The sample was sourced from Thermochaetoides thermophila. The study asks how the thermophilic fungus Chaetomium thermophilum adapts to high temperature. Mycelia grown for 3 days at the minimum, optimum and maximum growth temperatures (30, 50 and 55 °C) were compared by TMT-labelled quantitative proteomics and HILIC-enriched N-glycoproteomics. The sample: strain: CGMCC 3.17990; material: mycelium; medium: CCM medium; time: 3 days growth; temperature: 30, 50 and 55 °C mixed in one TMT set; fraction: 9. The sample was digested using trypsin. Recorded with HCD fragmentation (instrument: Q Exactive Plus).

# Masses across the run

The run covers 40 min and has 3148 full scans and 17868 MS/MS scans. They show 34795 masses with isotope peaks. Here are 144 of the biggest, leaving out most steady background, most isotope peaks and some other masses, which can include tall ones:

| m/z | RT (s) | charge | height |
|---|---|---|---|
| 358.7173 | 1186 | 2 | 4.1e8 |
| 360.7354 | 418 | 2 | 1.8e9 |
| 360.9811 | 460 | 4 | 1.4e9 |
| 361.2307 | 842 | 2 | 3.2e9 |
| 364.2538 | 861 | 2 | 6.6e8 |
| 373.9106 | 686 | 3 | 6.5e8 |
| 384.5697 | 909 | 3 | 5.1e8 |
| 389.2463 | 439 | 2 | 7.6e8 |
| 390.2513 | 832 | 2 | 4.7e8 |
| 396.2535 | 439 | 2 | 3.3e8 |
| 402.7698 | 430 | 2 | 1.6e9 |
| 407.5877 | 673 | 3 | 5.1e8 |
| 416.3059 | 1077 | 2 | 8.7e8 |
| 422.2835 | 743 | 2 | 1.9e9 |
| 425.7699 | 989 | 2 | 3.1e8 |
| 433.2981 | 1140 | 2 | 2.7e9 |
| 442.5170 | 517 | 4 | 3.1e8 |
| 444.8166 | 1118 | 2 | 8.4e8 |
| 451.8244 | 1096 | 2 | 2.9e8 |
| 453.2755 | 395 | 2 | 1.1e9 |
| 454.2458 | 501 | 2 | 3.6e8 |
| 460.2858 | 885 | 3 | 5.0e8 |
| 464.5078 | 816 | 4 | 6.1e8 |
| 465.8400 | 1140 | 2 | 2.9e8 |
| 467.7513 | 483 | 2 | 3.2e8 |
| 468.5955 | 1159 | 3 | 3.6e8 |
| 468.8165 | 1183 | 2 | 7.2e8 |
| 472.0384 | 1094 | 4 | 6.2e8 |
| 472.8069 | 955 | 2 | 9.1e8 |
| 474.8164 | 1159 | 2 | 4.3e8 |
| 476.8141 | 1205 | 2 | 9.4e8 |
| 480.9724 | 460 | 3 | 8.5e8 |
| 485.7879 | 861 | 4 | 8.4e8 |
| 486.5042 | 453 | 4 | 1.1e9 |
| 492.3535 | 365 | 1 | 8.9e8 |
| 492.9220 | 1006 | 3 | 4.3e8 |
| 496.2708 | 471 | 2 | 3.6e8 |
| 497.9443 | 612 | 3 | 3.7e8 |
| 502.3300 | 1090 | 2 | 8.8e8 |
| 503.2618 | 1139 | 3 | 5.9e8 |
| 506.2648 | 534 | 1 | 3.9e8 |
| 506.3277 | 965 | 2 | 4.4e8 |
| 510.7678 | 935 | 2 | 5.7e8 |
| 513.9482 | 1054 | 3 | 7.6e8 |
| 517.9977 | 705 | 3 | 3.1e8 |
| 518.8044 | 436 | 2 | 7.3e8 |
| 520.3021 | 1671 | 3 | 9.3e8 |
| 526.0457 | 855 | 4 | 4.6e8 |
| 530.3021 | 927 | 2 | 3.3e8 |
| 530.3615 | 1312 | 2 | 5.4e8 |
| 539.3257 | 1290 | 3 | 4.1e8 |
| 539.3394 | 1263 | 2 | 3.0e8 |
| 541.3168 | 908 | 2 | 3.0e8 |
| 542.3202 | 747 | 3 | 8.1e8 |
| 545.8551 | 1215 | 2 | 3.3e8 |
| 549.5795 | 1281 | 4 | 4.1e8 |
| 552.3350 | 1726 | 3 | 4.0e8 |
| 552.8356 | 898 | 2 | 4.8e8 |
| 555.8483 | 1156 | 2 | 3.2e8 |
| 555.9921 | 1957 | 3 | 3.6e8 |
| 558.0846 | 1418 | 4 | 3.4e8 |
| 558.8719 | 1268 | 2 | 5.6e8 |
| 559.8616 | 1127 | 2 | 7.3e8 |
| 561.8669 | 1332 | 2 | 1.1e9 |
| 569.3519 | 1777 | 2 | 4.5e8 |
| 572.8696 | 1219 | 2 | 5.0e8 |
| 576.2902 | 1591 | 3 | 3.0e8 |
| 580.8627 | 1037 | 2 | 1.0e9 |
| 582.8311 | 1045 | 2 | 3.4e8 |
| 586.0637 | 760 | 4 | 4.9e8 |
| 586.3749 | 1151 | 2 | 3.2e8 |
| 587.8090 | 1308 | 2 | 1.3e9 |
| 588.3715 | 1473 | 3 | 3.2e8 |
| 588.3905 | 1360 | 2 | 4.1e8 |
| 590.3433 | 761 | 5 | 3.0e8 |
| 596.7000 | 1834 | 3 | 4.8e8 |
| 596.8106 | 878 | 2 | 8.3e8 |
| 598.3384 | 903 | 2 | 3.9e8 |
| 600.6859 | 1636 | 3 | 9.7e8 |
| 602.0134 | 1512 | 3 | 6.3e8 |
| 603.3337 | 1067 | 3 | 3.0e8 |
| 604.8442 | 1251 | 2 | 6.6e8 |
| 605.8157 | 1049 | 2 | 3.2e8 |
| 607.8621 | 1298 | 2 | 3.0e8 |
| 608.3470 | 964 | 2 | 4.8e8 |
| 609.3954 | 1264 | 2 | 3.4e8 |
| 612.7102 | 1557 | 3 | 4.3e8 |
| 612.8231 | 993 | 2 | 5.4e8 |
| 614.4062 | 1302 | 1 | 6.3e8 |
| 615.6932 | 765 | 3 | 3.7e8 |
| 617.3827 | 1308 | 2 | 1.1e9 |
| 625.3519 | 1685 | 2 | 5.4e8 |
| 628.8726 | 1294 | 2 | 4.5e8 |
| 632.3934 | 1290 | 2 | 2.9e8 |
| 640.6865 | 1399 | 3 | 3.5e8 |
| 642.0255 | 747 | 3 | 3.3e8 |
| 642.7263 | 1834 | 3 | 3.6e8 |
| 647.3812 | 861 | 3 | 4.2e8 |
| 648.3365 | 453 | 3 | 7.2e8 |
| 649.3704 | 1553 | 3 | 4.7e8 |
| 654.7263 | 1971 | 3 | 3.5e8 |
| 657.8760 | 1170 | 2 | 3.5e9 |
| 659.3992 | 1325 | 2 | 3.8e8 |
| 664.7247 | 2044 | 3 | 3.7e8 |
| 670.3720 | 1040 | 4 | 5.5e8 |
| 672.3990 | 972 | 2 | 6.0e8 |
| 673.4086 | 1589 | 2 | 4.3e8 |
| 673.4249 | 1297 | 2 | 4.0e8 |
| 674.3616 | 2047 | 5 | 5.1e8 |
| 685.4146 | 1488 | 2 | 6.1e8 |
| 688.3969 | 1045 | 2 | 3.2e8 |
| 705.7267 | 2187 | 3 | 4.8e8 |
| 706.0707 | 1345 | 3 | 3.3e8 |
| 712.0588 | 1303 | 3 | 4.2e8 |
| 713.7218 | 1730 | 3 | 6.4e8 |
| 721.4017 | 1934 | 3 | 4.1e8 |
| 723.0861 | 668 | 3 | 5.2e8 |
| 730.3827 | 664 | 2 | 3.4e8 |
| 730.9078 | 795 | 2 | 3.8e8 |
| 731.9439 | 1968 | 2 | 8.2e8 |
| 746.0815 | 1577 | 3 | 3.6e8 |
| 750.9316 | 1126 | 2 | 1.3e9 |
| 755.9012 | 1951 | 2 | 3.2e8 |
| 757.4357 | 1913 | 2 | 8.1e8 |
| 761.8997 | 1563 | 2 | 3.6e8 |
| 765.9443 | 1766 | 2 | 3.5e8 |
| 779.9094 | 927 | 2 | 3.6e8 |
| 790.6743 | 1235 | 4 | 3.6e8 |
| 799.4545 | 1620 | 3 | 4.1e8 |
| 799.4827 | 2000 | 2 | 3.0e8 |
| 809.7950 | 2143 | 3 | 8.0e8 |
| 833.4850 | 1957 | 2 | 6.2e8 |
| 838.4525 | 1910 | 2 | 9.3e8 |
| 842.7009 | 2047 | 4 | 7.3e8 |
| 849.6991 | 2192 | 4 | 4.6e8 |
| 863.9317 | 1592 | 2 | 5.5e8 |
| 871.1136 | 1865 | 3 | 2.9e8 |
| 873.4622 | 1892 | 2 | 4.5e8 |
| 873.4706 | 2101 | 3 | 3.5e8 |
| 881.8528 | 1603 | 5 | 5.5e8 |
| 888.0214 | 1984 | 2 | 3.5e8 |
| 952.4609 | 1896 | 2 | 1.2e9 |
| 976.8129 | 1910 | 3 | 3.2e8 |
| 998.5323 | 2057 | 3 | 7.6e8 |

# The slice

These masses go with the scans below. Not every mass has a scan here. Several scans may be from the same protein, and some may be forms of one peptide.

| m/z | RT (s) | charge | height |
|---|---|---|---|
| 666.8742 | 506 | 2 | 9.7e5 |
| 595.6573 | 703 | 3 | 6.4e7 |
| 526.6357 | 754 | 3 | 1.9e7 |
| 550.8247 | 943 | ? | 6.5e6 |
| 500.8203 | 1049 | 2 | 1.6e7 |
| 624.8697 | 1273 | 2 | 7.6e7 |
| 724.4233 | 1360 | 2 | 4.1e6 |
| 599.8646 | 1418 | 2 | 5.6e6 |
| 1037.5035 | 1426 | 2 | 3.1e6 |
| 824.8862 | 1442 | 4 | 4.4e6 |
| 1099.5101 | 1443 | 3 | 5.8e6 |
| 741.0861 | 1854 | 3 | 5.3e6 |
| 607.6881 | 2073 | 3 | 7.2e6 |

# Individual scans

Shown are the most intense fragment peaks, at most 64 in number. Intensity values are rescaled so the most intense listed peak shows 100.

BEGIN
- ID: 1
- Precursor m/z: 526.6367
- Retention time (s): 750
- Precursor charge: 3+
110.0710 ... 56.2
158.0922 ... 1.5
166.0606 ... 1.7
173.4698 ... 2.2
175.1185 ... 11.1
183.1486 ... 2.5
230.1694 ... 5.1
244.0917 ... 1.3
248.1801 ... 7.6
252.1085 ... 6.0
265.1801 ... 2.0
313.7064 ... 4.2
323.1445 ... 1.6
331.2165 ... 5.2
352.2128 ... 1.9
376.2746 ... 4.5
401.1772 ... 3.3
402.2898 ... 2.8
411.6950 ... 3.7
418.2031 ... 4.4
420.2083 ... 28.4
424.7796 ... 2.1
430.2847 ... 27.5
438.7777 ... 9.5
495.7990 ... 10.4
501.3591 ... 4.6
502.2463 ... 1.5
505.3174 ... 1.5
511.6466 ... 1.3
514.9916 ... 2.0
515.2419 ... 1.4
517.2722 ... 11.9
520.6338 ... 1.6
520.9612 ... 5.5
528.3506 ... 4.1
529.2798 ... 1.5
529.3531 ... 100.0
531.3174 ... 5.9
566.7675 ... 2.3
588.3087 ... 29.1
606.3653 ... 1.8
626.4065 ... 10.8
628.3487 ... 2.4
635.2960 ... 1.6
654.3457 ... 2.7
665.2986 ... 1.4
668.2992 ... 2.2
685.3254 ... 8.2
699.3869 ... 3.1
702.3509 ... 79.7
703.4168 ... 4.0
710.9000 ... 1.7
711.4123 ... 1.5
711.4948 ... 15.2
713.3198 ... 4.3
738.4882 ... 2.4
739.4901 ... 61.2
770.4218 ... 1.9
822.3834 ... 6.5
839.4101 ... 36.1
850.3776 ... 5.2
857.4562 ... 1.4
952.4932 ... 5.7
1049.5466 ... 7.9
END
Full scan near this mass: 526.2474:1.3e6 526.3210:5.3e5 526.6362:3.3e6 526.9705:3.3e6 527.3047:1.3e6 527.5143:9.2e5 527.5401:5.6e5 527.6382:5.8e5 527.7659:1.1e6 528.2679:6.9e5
Annotation: 110.0710 (imm(H)), 158.0922 (y1-NH3), 175.1185 (y1), 230.1694 (intact tag), 244.0917 (internal NE), 252.1085 (internal HN), 323.1445 (internal HNA), 331.2165 (b1), 401.1772 (y3-NH3), 402.2898 (a2), 411.6950 (y7-NH3^2), 418.2031 (y3), 420.2083 (y7^2), 430.2847 (b2), 438.7777 (b6^2), 495.7990 (b7^2), 501.3591 (a3), 517.2722 (y4), 520.6338 (parent-H2O^3), 520.9612 (parent-NH3^3), 529.3531 (b3), 531.3174 (b8^2), 588.3087 (y5), 626.4065 (b4), 685.3254 (y6-NH3), 702.3509 (y6), 711.4948 (a5), 739.4901 (b5), 822.3834 (y7-NH3), 839.4101 (y7), 952.4932 (y8), 1049.5466 (y9)
Assignment: [TMT6plex]-TVVPIHNAVNER
Match probability: 99%
Other candidates: nothing close

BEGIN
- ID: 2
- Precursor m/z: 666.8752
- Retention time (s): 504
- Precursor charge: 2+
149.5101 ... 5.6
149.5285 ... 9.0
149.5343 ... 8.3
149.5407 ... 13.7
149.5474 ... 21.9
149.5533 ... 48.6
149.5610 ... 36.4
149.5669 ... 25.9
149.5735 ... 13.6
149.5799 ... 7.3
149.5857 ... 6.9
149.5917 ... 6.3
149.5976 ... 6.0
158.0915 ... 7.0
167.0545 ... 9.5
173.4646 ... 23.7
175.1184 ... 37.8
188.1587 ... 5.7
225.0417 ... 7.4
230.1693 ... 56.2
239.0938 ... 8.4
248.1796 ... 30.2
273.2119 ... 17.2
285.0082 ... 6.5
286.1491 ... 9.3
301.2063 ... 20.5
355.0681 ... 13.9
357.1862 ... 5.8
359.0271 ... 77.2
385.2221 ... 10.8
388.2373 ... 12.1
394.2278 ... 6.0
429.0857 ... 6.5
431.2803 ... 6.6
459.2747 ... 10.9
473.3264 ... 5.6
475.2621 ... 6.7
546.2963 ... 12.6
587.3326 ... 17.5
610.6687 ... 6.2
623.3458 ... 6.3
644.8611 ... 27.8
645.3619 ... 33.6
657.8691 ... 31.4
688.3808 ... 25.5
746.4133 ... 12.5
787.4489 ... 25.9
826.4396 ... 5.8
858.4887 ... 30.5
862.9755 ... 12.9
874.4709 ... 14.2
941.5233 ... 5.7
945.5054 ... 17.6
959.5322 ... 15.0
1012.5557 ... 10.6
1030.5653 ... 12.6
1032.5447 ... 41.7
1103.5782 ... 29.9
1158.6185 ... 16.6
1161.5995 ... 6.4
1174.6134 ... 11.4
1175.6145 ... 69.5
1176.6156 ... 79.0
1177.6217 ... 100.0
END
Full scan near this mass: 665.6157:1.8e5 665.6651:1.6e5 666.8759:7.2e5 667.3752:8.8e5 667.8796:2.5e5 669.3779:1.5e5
Annotation: 158.0915 (y1-NH3), 175.1184 (y1), 230.1693 (intact tag), 273.2119 (a1), 286.1491 (y2-NH3), 301.2063 (b1), 357.1862 (y3-NH3), 388.2373 (b2), 431.2803 (a3), 459.2747 (b3), 475.2621 (y4), 546.2963 (y5), 587.3326 (b4), 645.3619 (y6), 657.8691 (parent-H2O^2), 688.3808 (b5), 746.4133 (y7), 787.4489 (b6), 858.4887 (b7), 874.4709 (y8), 941.5233 (b8-H2O), 945.5054 (y9), 959.5322 (b8), 1012.5557 (b9-H2O), 1030.5653 (b9), 1032.5447 (y10), 1158.6185 (b10)
Assignment: [TMT6plex]-ASAQTVATAQR
Match probability: 99%
Other candidates: nothing close

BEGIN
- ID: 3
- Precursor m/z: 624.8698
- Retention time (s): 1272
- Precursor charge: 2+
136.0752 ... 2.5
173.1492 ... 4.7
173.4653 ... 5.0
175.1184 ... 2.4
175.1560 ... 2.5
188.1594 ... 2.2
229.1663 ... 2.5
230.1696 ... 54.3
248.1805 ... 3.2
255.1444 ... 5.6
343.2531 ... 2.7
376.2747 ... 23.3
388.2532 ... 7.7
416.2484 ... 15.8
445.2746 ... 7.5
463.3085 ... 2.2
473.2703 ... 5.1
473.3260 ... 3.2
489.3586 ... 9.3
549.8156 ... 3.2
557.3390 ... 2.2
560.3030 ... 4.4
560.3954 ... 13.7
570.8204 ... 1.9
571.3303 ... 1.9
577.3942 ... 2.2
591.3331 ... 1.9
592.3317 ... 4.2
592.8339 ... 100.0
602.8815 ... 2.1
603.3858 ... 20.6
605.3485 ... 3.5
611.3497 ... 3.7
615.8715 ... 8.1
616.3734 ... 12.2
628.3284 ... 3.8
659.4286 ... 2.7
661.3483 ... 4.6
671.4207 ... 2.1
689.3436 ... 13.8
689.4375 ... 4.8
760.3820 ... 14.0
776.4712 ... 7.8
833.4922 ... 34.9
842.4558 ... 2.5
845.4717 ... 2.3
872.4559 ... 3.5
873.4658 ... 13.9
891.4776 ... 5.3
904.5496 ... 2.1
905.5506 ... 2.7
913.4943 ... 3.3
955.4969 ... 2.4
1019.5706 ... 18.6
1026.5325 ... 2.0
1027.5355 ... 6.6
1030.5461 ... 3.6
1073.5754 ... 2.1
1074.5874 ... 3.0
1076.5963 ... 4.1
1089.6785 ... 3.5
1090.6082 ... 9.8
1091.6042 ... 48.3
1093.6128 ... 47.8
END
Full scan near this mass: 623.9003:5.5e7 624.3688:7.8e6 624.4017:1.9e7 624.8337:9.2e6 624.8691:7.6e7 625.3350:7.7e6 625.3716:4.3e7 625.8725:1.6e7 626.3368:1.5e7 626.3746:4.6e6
Annotation: 230.1696 (intact tag), 376.2747 (y1), 388.2532 (a1), 416.2484 (b1), 445.2746 (a2), 473.2703 (b2), 489.3586 (y2), 560.3030 (b3), 560.3954 (y3), 661.3483 (a4), 689.3436 (b4), 689.4375 (y4), 760.3820 (b5), 776.4712 (y5), 833.4922 (y6), 845.4717 (a6), 873.4658 (b6)
Assignment: [TMT6plex]-WGSEALK[TMT6plex]
Match probability: 99%
Other candidates: nothing close

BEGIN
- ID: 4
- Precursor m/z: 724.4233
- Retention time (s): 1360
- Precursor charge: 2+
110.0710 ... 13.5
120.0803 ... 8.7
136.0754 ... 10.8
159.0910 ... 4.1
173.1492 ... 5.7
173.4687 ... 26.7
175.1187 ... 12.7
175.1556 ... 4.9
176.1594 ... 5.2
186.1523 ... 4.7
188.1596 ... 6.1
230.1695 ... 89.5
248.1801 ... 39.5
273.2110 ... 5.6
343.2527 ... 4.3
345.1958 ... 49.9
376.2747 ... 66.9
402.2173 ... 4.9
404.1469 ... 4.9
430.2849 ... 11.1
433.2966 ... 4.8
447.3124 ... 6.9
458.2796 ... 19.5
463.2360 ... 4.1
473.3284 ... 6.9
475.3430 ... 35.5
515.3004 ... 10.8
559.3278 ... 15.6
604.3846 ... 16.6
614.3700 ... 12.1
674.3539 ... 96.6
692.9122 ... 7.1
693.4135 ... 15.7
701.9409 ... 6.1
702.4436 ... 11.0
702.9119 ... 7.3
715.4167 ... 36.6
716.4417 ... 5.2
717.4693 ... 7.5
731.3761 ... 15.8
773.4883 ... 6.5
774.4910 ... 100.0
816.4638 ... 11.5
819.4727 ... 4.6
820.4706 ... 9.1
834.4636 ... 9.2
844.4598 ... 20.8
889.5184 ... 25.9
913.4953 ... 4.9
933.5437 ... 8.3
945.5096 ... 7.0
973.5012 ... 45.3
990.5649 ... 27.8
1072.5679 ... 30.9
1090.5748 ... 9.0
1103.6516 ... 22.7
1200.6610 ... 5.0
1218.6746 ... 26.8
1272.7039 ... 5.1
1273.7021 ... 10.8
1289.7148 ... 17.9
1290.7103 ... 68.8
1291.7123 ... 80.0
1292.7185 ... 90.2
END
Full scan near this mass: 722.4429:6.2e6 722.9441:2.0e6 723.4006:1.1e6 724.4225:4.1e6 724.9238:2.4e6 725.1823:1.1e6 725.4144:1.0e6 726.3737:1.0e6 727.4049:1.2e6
Annotation: 230.1695 (intact tag), 345.1958 (b1), 376.2747 (y1), 430.2849 (a2), 458.2796 (b2), 475.3430 (y2), 559.3278 (b3), 604.3846 (y3), 674.3539 (b4), 715.4167 (parent-H2O^2), 717.4693 (y4), 731.3761 (b5), 774.4910 (y5), 816.4638 (a6), 844.4598 (b6), 889.5184 (y6), 945.5096 (a7), 973.5012 (b7), 990.5649 (y7), 1072.5679 (b8), 1103.6516 (y8)
Assignment: [TMT6plex]-DLTDGLEVK[TMT6plex]
Match probability: 99%
Other candidates: nothing close

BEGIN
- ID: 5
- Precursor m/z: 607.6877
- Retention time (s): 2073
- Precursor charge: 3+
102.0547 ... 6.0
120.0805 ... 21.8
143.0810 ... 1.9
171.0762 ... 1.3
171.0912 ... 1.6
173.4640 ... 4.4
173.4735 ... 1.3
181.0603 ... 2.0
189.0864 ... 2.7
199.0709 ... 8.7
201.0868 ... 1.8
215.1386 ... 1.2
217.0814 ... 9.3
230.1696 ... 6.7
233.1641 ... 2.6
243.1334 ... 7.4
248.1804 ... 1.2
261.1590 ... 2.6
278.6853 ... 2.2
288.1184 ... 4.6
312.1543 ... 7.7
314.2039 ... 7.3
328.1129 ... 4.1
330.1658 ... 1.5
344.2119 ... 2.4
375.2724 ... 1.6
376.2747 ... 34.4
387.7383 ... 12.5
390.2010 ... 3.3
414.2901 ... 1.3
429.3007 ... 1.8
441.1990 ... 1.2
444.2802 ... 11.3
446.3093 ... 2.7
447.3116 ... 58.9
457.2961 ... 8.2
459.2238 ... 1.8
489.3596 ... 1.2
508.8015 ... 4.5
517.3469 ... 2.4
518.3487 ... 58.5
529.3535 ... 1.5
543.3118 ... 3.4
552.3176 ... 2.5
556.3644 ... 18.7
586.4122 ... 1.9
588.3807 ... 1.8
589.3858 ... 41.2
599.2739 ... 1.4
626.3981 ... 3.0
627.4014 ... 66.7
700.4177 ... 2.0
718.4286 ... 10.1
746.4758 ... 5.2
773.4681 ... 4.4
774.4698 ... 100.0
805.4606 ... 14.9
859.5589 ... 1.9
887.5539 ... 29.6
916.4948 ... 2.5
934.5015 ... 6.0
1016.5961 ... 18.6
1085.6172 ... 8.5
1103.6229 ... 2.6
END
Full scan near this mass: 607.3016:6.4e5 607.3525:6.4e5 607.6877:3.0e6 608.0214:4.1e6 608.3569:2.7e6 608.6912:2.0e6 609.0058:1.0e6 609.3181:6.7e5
Annotation: 102.0547 (imm(E)), 120.0805 (imm(F)), 143.0810 (internal AA), 189.0864 (internal ES-CO), 199.0709 (internal ES-H2O), 201.0868 (internal EA), 215.1386 (internal LE-CO), 217.0814 (internal ES), 230.1696 (intact tag), 233.1641 (internal FL-CO), 243.1334 (internal LE), 261.1590 (internal FL), 288.1184 (internal SEA), 312.1543 (internal LES-H2O), 330.1658 (internal LES), 344.2119 (b1), 376.2747 (y1), 390.2010 (internal FLE), 429.3007 (a2), 447.3116 (y2), 457.2961 (b2), 518.3487 (y3), 556.3644 (b3), 589.3858 (y4), 627.4014 (b4), 700.4177 (y5-H2O), 718.4286 (y5), 746.4758 (a5), 774.4698 (b5), 805.4606 (y6), 859.5589 (a6), 887.5539 (b6), 916.4948 (y7-H2O), 934.5015 (y7), 1016.5961 (b7), 1085.6172 (b8-H2O), 1103.6229 (b8)
Assignment: [TMT6plex]-NIVAFLESEAAAK[TMT6plex]
Match probability: 99%
Other candidates: nothing close

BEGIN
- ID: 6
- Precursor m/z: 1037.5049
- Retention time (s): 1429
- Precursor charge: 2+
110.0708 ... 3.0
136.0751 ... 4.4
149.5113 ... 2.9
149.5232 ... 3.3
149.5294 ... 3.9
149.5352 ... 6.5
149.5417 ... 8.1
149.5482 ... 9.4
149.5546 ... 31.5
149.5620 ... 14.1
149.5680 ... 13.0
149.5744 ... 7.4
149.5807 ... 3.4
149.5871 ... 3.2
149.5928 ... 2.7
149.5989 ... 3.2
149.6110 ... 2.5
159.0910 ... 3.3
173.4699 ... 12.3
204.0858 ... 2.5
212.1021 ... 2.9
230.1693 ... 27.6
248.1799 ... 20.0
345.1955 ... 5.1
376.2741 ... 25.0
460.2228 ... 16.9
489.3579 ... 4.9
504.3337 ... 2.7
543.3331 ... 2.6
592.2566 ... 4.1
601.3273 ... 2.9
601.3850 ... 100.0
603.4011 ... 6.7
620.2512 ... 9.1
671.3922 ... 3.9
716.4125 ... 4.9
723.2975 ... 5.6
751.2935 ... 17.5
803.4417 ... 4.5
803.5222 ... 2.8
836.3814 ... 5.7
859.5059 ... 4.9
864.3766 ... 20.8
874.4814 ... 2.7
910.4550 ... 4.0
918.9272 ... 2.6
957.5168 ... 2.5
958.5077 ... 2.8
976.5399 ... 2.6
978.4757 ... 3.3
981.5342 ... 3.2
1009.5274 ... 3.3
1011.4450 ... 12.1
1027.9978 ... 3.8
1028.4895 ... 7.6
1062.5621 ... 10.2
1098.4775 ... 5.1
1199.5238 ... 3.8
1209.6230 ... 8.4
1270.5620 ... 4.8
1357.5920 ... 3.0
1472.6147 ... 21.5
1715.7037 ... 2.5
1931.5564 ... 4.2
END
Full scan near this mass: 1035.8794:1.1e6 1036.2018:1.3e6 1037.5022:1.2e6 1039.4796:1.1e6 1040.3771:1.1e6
Annotation: 230.1693 (intact tag), 345.1955 (b1), 376.2741 (y1), 460.2228 (b2), 504.3337 (y2), 592.2566 (a3), 601.3850 (y3), 620.2512 (b3), 716.4125 (y4), 723.2975 (a4), 751.2935 (b4), 803.4417 (y5), 836.3814 (a5), 864.3766 (b5), 874.4814 (y6), 957.5168 (y7-H2O), 958.5077 (y7-NH3), 1011.4450 (b6), 1027.9978 (parent-H2O^2), 1028.4895 (parent-NH3^2), 1062.5621 (y8), 1098.4775 (b7), 1199.5238 (b8), 1209.6230 (y9), 1270.5620 (b9), 1357.5920 (b10), 1472.6147 (b11)
Assignment: [TMT6plex]-DDC[Carbamidomethyl]MLFSTASDPQK[TMT6plex] via the M+1 peak
Match probability: 99%
Other candidates: nothing close

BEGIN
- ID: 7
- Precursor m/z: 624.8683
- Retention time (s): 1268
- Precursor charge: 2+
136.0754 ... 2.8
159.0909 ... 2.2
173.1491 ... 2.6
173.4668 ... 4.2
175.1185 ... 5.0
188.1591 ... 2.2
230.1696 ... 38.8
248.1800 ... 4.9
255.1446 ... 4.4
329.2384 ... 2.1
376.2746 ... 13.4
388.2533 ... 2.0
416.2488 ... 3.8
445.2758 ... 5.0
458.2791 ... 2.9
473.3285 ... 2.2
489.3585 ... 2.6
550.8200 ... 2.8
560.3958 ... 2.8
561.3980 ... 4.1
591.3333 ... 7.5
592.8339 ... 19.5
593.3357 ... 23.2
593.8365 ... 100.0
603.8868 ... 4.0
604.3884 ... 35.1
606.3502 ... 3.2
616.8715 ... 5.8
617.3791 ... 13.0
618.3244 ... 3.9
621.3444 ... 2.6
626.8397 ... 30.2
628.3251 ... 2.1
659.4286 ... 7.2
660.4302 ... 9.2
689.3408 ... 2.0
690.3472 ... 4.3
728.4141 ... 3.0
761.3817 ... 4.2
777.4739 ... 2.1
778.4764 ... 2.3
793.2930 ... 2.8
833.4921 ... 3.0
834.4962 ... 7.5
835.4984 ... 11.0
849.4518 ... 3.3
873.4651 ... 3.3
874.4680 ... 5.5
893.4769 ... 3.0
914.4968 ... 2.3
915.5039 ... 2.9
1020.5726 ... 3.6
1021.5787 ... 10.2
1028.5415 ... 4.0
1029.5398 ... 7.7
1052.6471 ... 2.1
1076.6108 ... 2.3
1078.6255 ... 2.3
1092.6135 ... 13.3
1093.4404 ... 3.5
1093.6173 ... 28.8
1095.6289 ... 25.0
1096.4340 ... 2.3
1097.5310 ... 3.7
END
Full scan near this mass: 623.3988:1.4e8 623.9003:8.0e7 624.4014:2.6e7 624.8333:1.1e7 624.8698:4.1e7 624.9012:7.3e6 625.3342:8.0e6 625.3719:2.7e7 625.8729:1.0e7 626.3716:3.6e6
The same precursor as scan 3 and at about the same time. Shared peaks include that scan's b1, b4, b6, y1, y2, y3 and y6.
Annotation: 159.0909 (imm(W)), 230.1696 (intact tag), 376.2746 (y1), 388.2533 (a1), 416.2488 (b1), 445.2758 (a2), 489.3585 (y2), 560.3958 (y3), 689.3408 (b4), 833.4921 (y6), 873.4651 (b6)
Assignment: [TMT6plex]-WGSEALK[TMT6plex]
Match probability: 90%
Other candidates: nothing close

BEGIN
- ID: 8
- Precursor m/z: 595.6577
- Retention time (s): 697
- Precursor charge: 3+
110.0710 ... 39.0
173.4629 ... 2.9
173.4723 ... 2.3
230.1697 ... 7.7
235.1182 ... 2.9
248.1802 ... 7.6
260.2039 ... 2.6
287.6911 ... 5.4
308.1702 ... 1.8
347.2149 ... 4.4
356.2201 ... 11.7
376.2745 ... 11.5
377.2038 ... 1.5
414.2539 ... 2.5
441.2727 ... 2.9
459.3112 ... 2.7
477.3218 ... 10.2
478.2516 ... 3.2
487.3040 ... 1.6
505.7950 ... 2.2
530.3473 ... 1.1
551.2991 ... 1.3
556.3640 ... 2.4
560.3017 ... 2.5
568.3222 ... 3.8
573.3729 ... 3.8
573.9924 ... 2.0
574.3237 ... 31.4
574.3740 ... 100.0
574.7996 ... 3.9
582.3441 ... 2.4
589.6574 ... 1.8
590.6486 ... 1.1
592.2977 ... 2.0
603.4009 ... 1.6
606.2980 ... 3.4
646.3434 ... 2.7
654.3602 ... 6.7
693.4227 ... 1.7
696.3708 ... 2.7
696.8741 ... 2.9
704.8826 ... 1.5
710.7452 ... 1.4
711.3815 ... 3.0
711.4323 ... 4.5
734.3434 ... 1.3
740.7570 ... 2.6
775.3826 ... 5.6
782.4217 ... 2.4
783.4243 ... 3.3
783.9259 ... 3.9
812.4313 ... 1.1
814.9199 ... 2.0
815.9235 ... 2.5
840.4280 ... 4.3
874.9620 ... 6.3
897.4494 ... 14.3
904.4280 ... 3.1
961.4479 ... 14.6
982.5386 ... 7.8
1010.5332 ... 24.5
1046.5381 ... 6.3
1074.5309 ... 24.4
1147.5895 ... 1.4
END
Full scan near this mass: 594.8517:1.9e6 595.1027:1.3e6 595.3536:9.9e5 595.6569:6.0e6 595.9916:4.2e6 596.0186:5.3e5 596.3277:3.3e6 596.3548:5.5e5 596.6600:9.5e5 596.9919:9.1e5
Annotation: none made
Assignment: unknown

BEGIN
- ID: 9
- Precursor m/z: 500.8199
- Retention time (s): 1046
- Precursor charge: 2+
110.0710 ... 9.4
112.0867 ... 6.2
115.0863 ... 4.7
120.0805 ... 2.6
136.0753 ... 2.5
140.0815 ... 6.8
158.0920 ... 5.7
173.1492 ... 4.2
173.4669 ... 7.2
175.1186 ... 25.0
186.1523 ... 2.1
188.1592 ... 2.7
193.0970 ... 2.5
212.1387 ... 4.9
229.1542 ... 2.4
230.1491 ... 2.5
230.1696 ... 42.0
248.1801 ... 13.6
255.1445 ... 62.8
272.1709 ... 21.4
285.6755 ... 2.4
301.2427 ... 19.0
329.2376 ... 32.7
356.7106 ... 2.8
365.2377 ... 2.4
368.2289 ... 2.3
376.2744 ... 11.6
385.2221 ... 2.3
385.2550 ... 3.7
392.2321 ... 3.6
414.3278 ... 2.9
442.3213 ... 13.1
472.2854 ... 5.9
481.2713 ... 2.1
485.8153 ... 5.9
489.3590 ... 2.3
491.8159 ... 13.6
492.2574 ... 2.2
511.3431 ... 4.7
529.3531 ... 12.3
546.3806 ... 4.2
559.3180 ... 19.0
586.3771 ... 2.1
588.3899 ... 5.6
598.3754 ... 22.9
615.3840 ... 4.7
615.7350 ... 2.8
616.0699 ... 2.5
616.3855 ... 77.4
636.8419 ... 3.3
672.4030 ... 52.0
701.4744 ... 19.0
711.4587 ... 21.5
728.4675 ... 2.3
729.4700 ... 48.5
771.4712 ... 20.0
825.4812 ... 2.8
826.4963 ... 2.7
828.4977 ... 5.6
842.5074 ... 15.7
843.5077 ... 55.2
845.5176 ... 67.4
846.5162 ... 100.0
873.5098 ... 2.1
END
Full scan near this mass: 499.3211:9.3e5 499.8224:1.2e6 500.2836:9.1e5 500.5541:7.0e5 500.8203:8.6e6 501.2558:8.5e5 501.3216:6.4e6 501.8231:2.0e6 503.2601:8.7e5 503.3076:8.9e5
Annotation: 112.0867 (imm(R-NH3)), 158.0920 (y1-NH3), 175.1186 (y1), 230.1696 (intact tag), 255.1445 (y2-NH3), 272.1709 (y2), 301.2427 (a1), 329.2376 (b1), 368.2289 (y3-NH3), 385.2550 (y3), 414.3278 (a2), 442.3213 (b2), 472.2854 (y4), 491.8159 (parent-H2O^2), 511.3431 (b3-H2O), 529.3531 (b3), 559.3180 (y5), 588.3899 (a4), 598.3754 (b4-H2O), 616.3855 (b4), 672.4030 (y6), 701.4744 (a5), 711.4587 (b5-H2O), 729.4700 (b5)
Assignment: [TMT6plex]-VISSIPR
Match probability: 99%
Other candidates: nothing close

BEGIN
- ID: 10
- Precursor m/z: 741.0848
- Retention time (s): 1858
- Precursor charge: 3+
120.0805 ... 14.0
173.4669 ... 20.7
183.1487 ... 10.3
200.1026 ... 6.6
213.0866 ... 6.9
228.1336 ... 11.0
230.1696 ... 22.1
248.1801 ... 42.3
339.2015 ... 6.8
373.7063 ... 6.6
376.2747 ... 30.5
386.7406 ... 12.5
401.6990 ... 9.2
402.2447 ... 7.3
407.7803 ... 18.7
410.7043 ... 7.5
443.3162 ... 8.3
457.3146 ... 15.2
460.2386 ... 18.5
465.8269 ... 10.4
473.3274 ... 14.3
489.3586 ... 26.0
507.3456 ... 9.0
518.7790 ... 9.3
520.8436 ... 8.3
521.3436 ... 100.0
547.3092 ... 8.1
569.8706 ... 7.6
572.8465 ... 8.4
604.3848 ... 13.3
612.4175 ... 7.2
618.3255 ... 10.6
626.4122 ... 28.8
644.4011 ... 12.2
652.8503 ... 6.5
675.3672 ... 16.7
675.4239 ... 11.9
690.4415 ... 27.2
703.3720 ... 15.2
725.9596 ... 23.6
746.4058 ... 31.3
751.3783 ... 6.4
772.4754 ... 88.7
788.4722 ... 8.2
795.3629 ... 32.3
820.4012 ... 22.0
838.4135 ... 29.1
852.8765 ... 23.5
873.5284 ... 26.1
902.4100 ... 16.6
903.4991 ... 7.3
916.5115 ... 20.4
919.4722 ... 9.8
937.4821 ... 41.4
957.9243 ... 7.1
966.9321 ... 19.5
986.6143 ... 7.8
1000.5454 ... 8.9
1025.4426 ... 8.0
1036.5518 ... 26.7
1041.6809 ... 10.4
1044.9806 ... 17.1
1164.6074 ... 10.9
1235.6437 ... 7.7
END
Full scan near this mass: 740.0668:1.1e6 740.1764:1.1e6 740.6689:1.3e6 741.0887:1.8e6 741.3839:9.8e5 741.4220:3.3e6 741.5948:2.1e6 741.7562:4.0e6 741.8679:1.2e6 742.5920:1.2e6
Annotation: 120.0805 (imm(F)), 230.1696 (intact tag), 376.2747 (y1), 386.7406 (y5^2), 489.3586 (y2), 604.3848 (y3), 675.4239 (y4), 751.3783 (b5), 772.4754 (y5), 820.4012 (b6-H2O), 838.4135 (b6), 873.5284 (y6), 919.4722 (b7-H2O), 937.4821 (b7), 986.6143 (y7), 1036.5518 (b8), 1164.6074 (b9), 1235.6437 (b10)
Assignment: [TMT6plex]-FSEGTSVVQALTPADLK[TMT6plex]
Match probability: 99%
Other candidates: nothing close

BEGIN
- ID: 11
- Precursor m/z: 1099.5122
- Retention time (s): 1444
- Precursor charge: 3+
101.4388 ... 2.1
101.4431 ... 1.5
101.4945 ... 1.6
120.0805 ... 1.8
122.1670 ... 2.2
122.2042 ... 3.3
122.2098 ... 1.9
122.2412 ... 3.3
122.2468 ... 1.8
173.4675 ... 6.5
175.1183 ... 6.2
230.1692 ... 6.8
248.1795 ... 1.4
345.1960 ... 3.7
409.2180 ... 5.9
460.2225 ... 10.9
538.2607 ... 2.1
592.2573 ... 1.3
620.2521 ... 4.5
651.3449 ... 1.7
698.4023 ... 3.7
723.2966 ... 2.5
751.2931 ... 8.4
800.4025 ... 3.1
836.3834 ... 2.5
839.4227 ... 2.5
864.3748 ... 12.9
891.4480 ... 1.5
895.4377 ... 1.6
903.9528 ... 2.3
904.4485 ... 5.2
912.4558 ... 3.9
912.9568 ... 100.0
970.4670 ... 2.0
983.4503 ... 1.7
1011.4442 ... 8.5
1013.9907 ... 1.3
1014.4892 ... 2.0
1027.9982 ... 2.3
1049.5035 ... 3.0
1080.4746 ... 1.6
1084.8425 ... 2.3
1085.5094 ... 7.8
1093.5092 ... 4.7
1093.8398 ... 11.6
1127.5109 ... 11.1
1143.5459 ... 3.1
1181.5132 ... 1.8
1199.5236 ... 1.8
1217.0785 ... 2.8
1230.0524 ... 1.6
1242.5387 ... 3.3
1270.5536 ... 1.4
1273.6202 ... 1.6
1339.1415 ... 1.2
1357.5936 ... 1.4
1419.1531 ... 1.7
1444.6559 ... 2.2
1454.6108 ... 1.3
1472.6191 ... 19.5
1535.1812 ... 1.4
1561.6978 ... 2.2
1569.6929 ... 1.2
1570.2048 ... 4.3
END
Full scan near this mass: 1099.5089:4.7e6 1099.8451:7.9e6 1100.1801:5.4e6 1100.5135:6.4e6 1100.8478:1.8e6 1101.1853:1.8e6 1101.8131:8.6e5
Annotation: 120.0805 (imm(F)), 175.1183 (y1), 230.1692 (intact tag), 345.1960 (b1), 409.2180 (y3), 460.2225 (b2), 538.2607 (y4), 592.2573 (a3), 620.2521 (b3), 651.3449 (y5), 698.4023 (internal DPQK[TMT6plex]), 723.2966 (a4), 751.2931 (b4), 800.4025 (y11^2), 836.3834 (a5), 839.4227 (y7), 864.3748 (b5), 903.9528 (y13-H2O^2), 904.4485 (y13-NH3^2), 912.9568 (y13^2), 970.4670 (y14^2), 983.4503 (a6), 1011.4442 (b6), 1013.9907 (y15^2), 1014.4892 (y15^2+i), 1027.9982 (b14^2), 1049.5035 (y16^2), 1080.4746 (b7-H2O), 1085.5094 (b15^2), 1093.5092 (parent-H2O^3), 1093.8398 (parent-NH3^3), 1127.5109 (y9), 1143.5459 (y18^2), 1181.5132 (b8-H2O), 1199.5236 (b8), 1217.0785 (y19^2), 1242.5387 (y10), 1270.5536 (b9), 1273.6202 (y20^2), 1339.1415 (y21^2), 1357.5936 (b10), 1419.1531 (y22^2), 1444.6559 (b21^2), 1454.6108 (b11-H2O), 1472.6191 (b11), 1561.6978 (b23^2)
Assignment: [TMT6plex]-DDC[Carbamidomethyl]MLFSTASDPQK[TMT6plex]DC[Carbamidomethyl]QSTIEAYR
Match probability: 99%
Other candidates: nothing close

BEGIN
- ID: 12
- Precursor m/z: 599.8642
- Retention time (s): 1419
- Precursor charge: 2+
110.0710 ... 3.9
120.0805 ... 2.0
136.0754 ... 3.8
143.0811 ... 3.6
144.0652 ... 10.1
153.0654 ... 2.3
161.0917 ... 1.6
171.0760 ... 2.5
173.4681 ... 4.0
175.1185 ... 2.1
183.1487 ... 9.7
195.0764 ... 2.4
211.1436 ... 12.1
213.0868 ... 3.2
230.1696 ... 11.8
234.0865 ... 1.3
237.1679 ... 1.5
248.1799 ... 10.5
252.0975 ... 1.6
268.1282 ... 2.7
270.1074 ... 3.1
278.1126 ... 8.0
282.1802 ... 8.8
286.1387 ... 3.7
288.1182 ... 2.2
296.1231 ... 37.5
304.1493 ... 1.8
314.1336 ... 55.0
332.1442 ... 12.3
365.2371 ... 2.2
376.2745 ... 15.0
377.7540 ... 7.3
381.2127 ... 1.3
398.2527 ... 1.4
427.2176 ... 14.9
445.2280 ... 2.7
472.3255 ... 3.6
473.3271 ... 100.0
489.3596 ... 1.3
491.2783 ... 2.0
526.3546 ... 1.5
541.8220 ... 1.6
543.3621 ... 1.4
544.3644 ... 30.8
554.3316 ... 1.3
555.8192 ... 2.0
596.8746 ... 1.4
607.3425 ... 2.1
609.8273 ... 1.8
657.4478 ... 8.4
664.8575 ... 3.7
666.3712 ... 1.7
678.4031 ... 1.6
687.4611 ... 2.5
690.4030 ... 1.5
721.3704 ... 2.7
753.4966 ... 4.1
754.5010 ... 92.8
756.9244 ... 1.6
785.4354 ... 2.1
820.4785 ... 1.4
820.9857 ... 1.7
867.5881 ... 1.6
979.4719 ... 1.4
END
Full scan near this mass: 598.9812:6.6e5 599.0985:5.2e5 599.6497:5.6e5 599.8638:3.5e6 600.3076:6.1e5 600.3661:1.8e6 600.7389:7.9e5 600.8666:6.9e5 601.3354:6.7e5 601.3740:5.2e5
Annotation: 144.0652 (b1), 183.1487 (internal LP-CO), 211.1436 (internal LP), 213.0868 (b2-H2O), 230.1696 (intact tag), 282.1802 (internal PLA), 304.1493 (a3), 314.1336 (b3-H2O), 332.1442 (b3), 376.2745 (y1), 377.7540 (y5^2), 427.2176 (b4-H2O), 445.2280 (b4), 473.3271 (y2), 526.3546 (y3-H2O), 544.3644 (y3), 657.4478 (y4), 754.5010 (y5), 867.5881 (y6)
Assignment: [Acetyl]-TSTLPLAPK[TMT6plex]
Match probability: 99%
Other candidates: nothing close

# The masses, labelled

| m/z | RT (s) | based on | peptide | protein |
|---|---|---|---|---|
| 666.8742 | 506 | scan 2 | [TMT6plex]-ASAQTVATAQR | Structural maintenance of chromosomes protein (G0S5H7) |
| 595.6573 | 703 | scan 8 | unassigned | - |
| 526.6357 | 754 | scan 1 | [TMT6plex]-TVVPIHNAVNER | CTHT_0020930_2 |
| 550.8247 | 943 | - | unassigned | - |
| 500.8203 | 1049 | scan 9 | [TMT6plex]-VISSIPR | CTHT_0020930_2 |
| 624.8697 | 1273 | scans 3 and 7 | [TMT6plex]-WGSEALK[TMT6plex] | Short/branched chain specific acyl-CoA dehydrogenase, mitochondrial (G0S7P9) |
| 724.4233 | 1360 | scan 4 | [TMT6plex]-DLTDGLEVK[TMT6plex] | Structural maintenance of chromosomes protein (G0S5H7) |
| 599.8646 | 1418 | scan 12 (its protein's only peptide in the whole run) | [Acetyl]-TSTLPLAPK[TMT6plex] | Mating factor A secretion protein STE6-like protein (G0S4D2) (rests on one peptide) |
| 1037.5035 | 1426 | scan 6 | [TMT6plex]-DDC[Carbamidomethyl]MLFSTASDPQK[TMT6plex] via the M+1 peak | Putative DNA binding protein (G0SCF7) |
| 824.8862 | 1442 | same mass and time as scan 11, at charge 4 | [TMT6plex]-DDC[Carbamidomethyl]MLFSTASDPQK[TMT6plex]DC[Carbamidomethyl]QSTIEAYR | Putative DNA binding protein (G0SCF7) |
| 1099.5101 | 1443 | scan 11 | [TMT6plex]-DDC[Carbamidomethyl]MLFSTASDPQK[TMT6plex]DC[Carbamidomethyl]QSTIEAYR | Putative DNA binding protein (G0SCF7) |
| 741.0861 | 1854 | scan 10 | [TMT6plex]-FSEGTSVVQALTPADLK[TMT6plex] | Structural maintenance of chromosomes protein (G0S5H7) |
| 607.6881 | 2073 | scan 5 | [TMT6plex]-NIVAFLESEAAAK[TMT6plex] | Putative DNA binding protein (G0SCF7) |

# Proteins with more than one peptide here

- Scans 1 and 9: 2 peptides of Putative holocytochrome-c1 synthase (CTHT_0020930_2, P9WES7, Chaetomium thermophilum). These scans cover residues 106-112 and 163-174 of its 287 residues.
- Scans 2, 4 and 10: 3 peptides of Structural maintenance of chromosomes protein (CTHT_0033000, G0S5H7, Chaetomium thermophilum). These scans cover residues 589-599, 1065-1073 and 1163-1179 of its 1179 residues.
- Scans 5, 6 and 11: 3 peptides of Putative DNA binding protein (CTHT_0057050, G0SCF7, Chaetomium thermophilum). These scans cover residues 260-272 and 1049-1072 of its 1082 residues.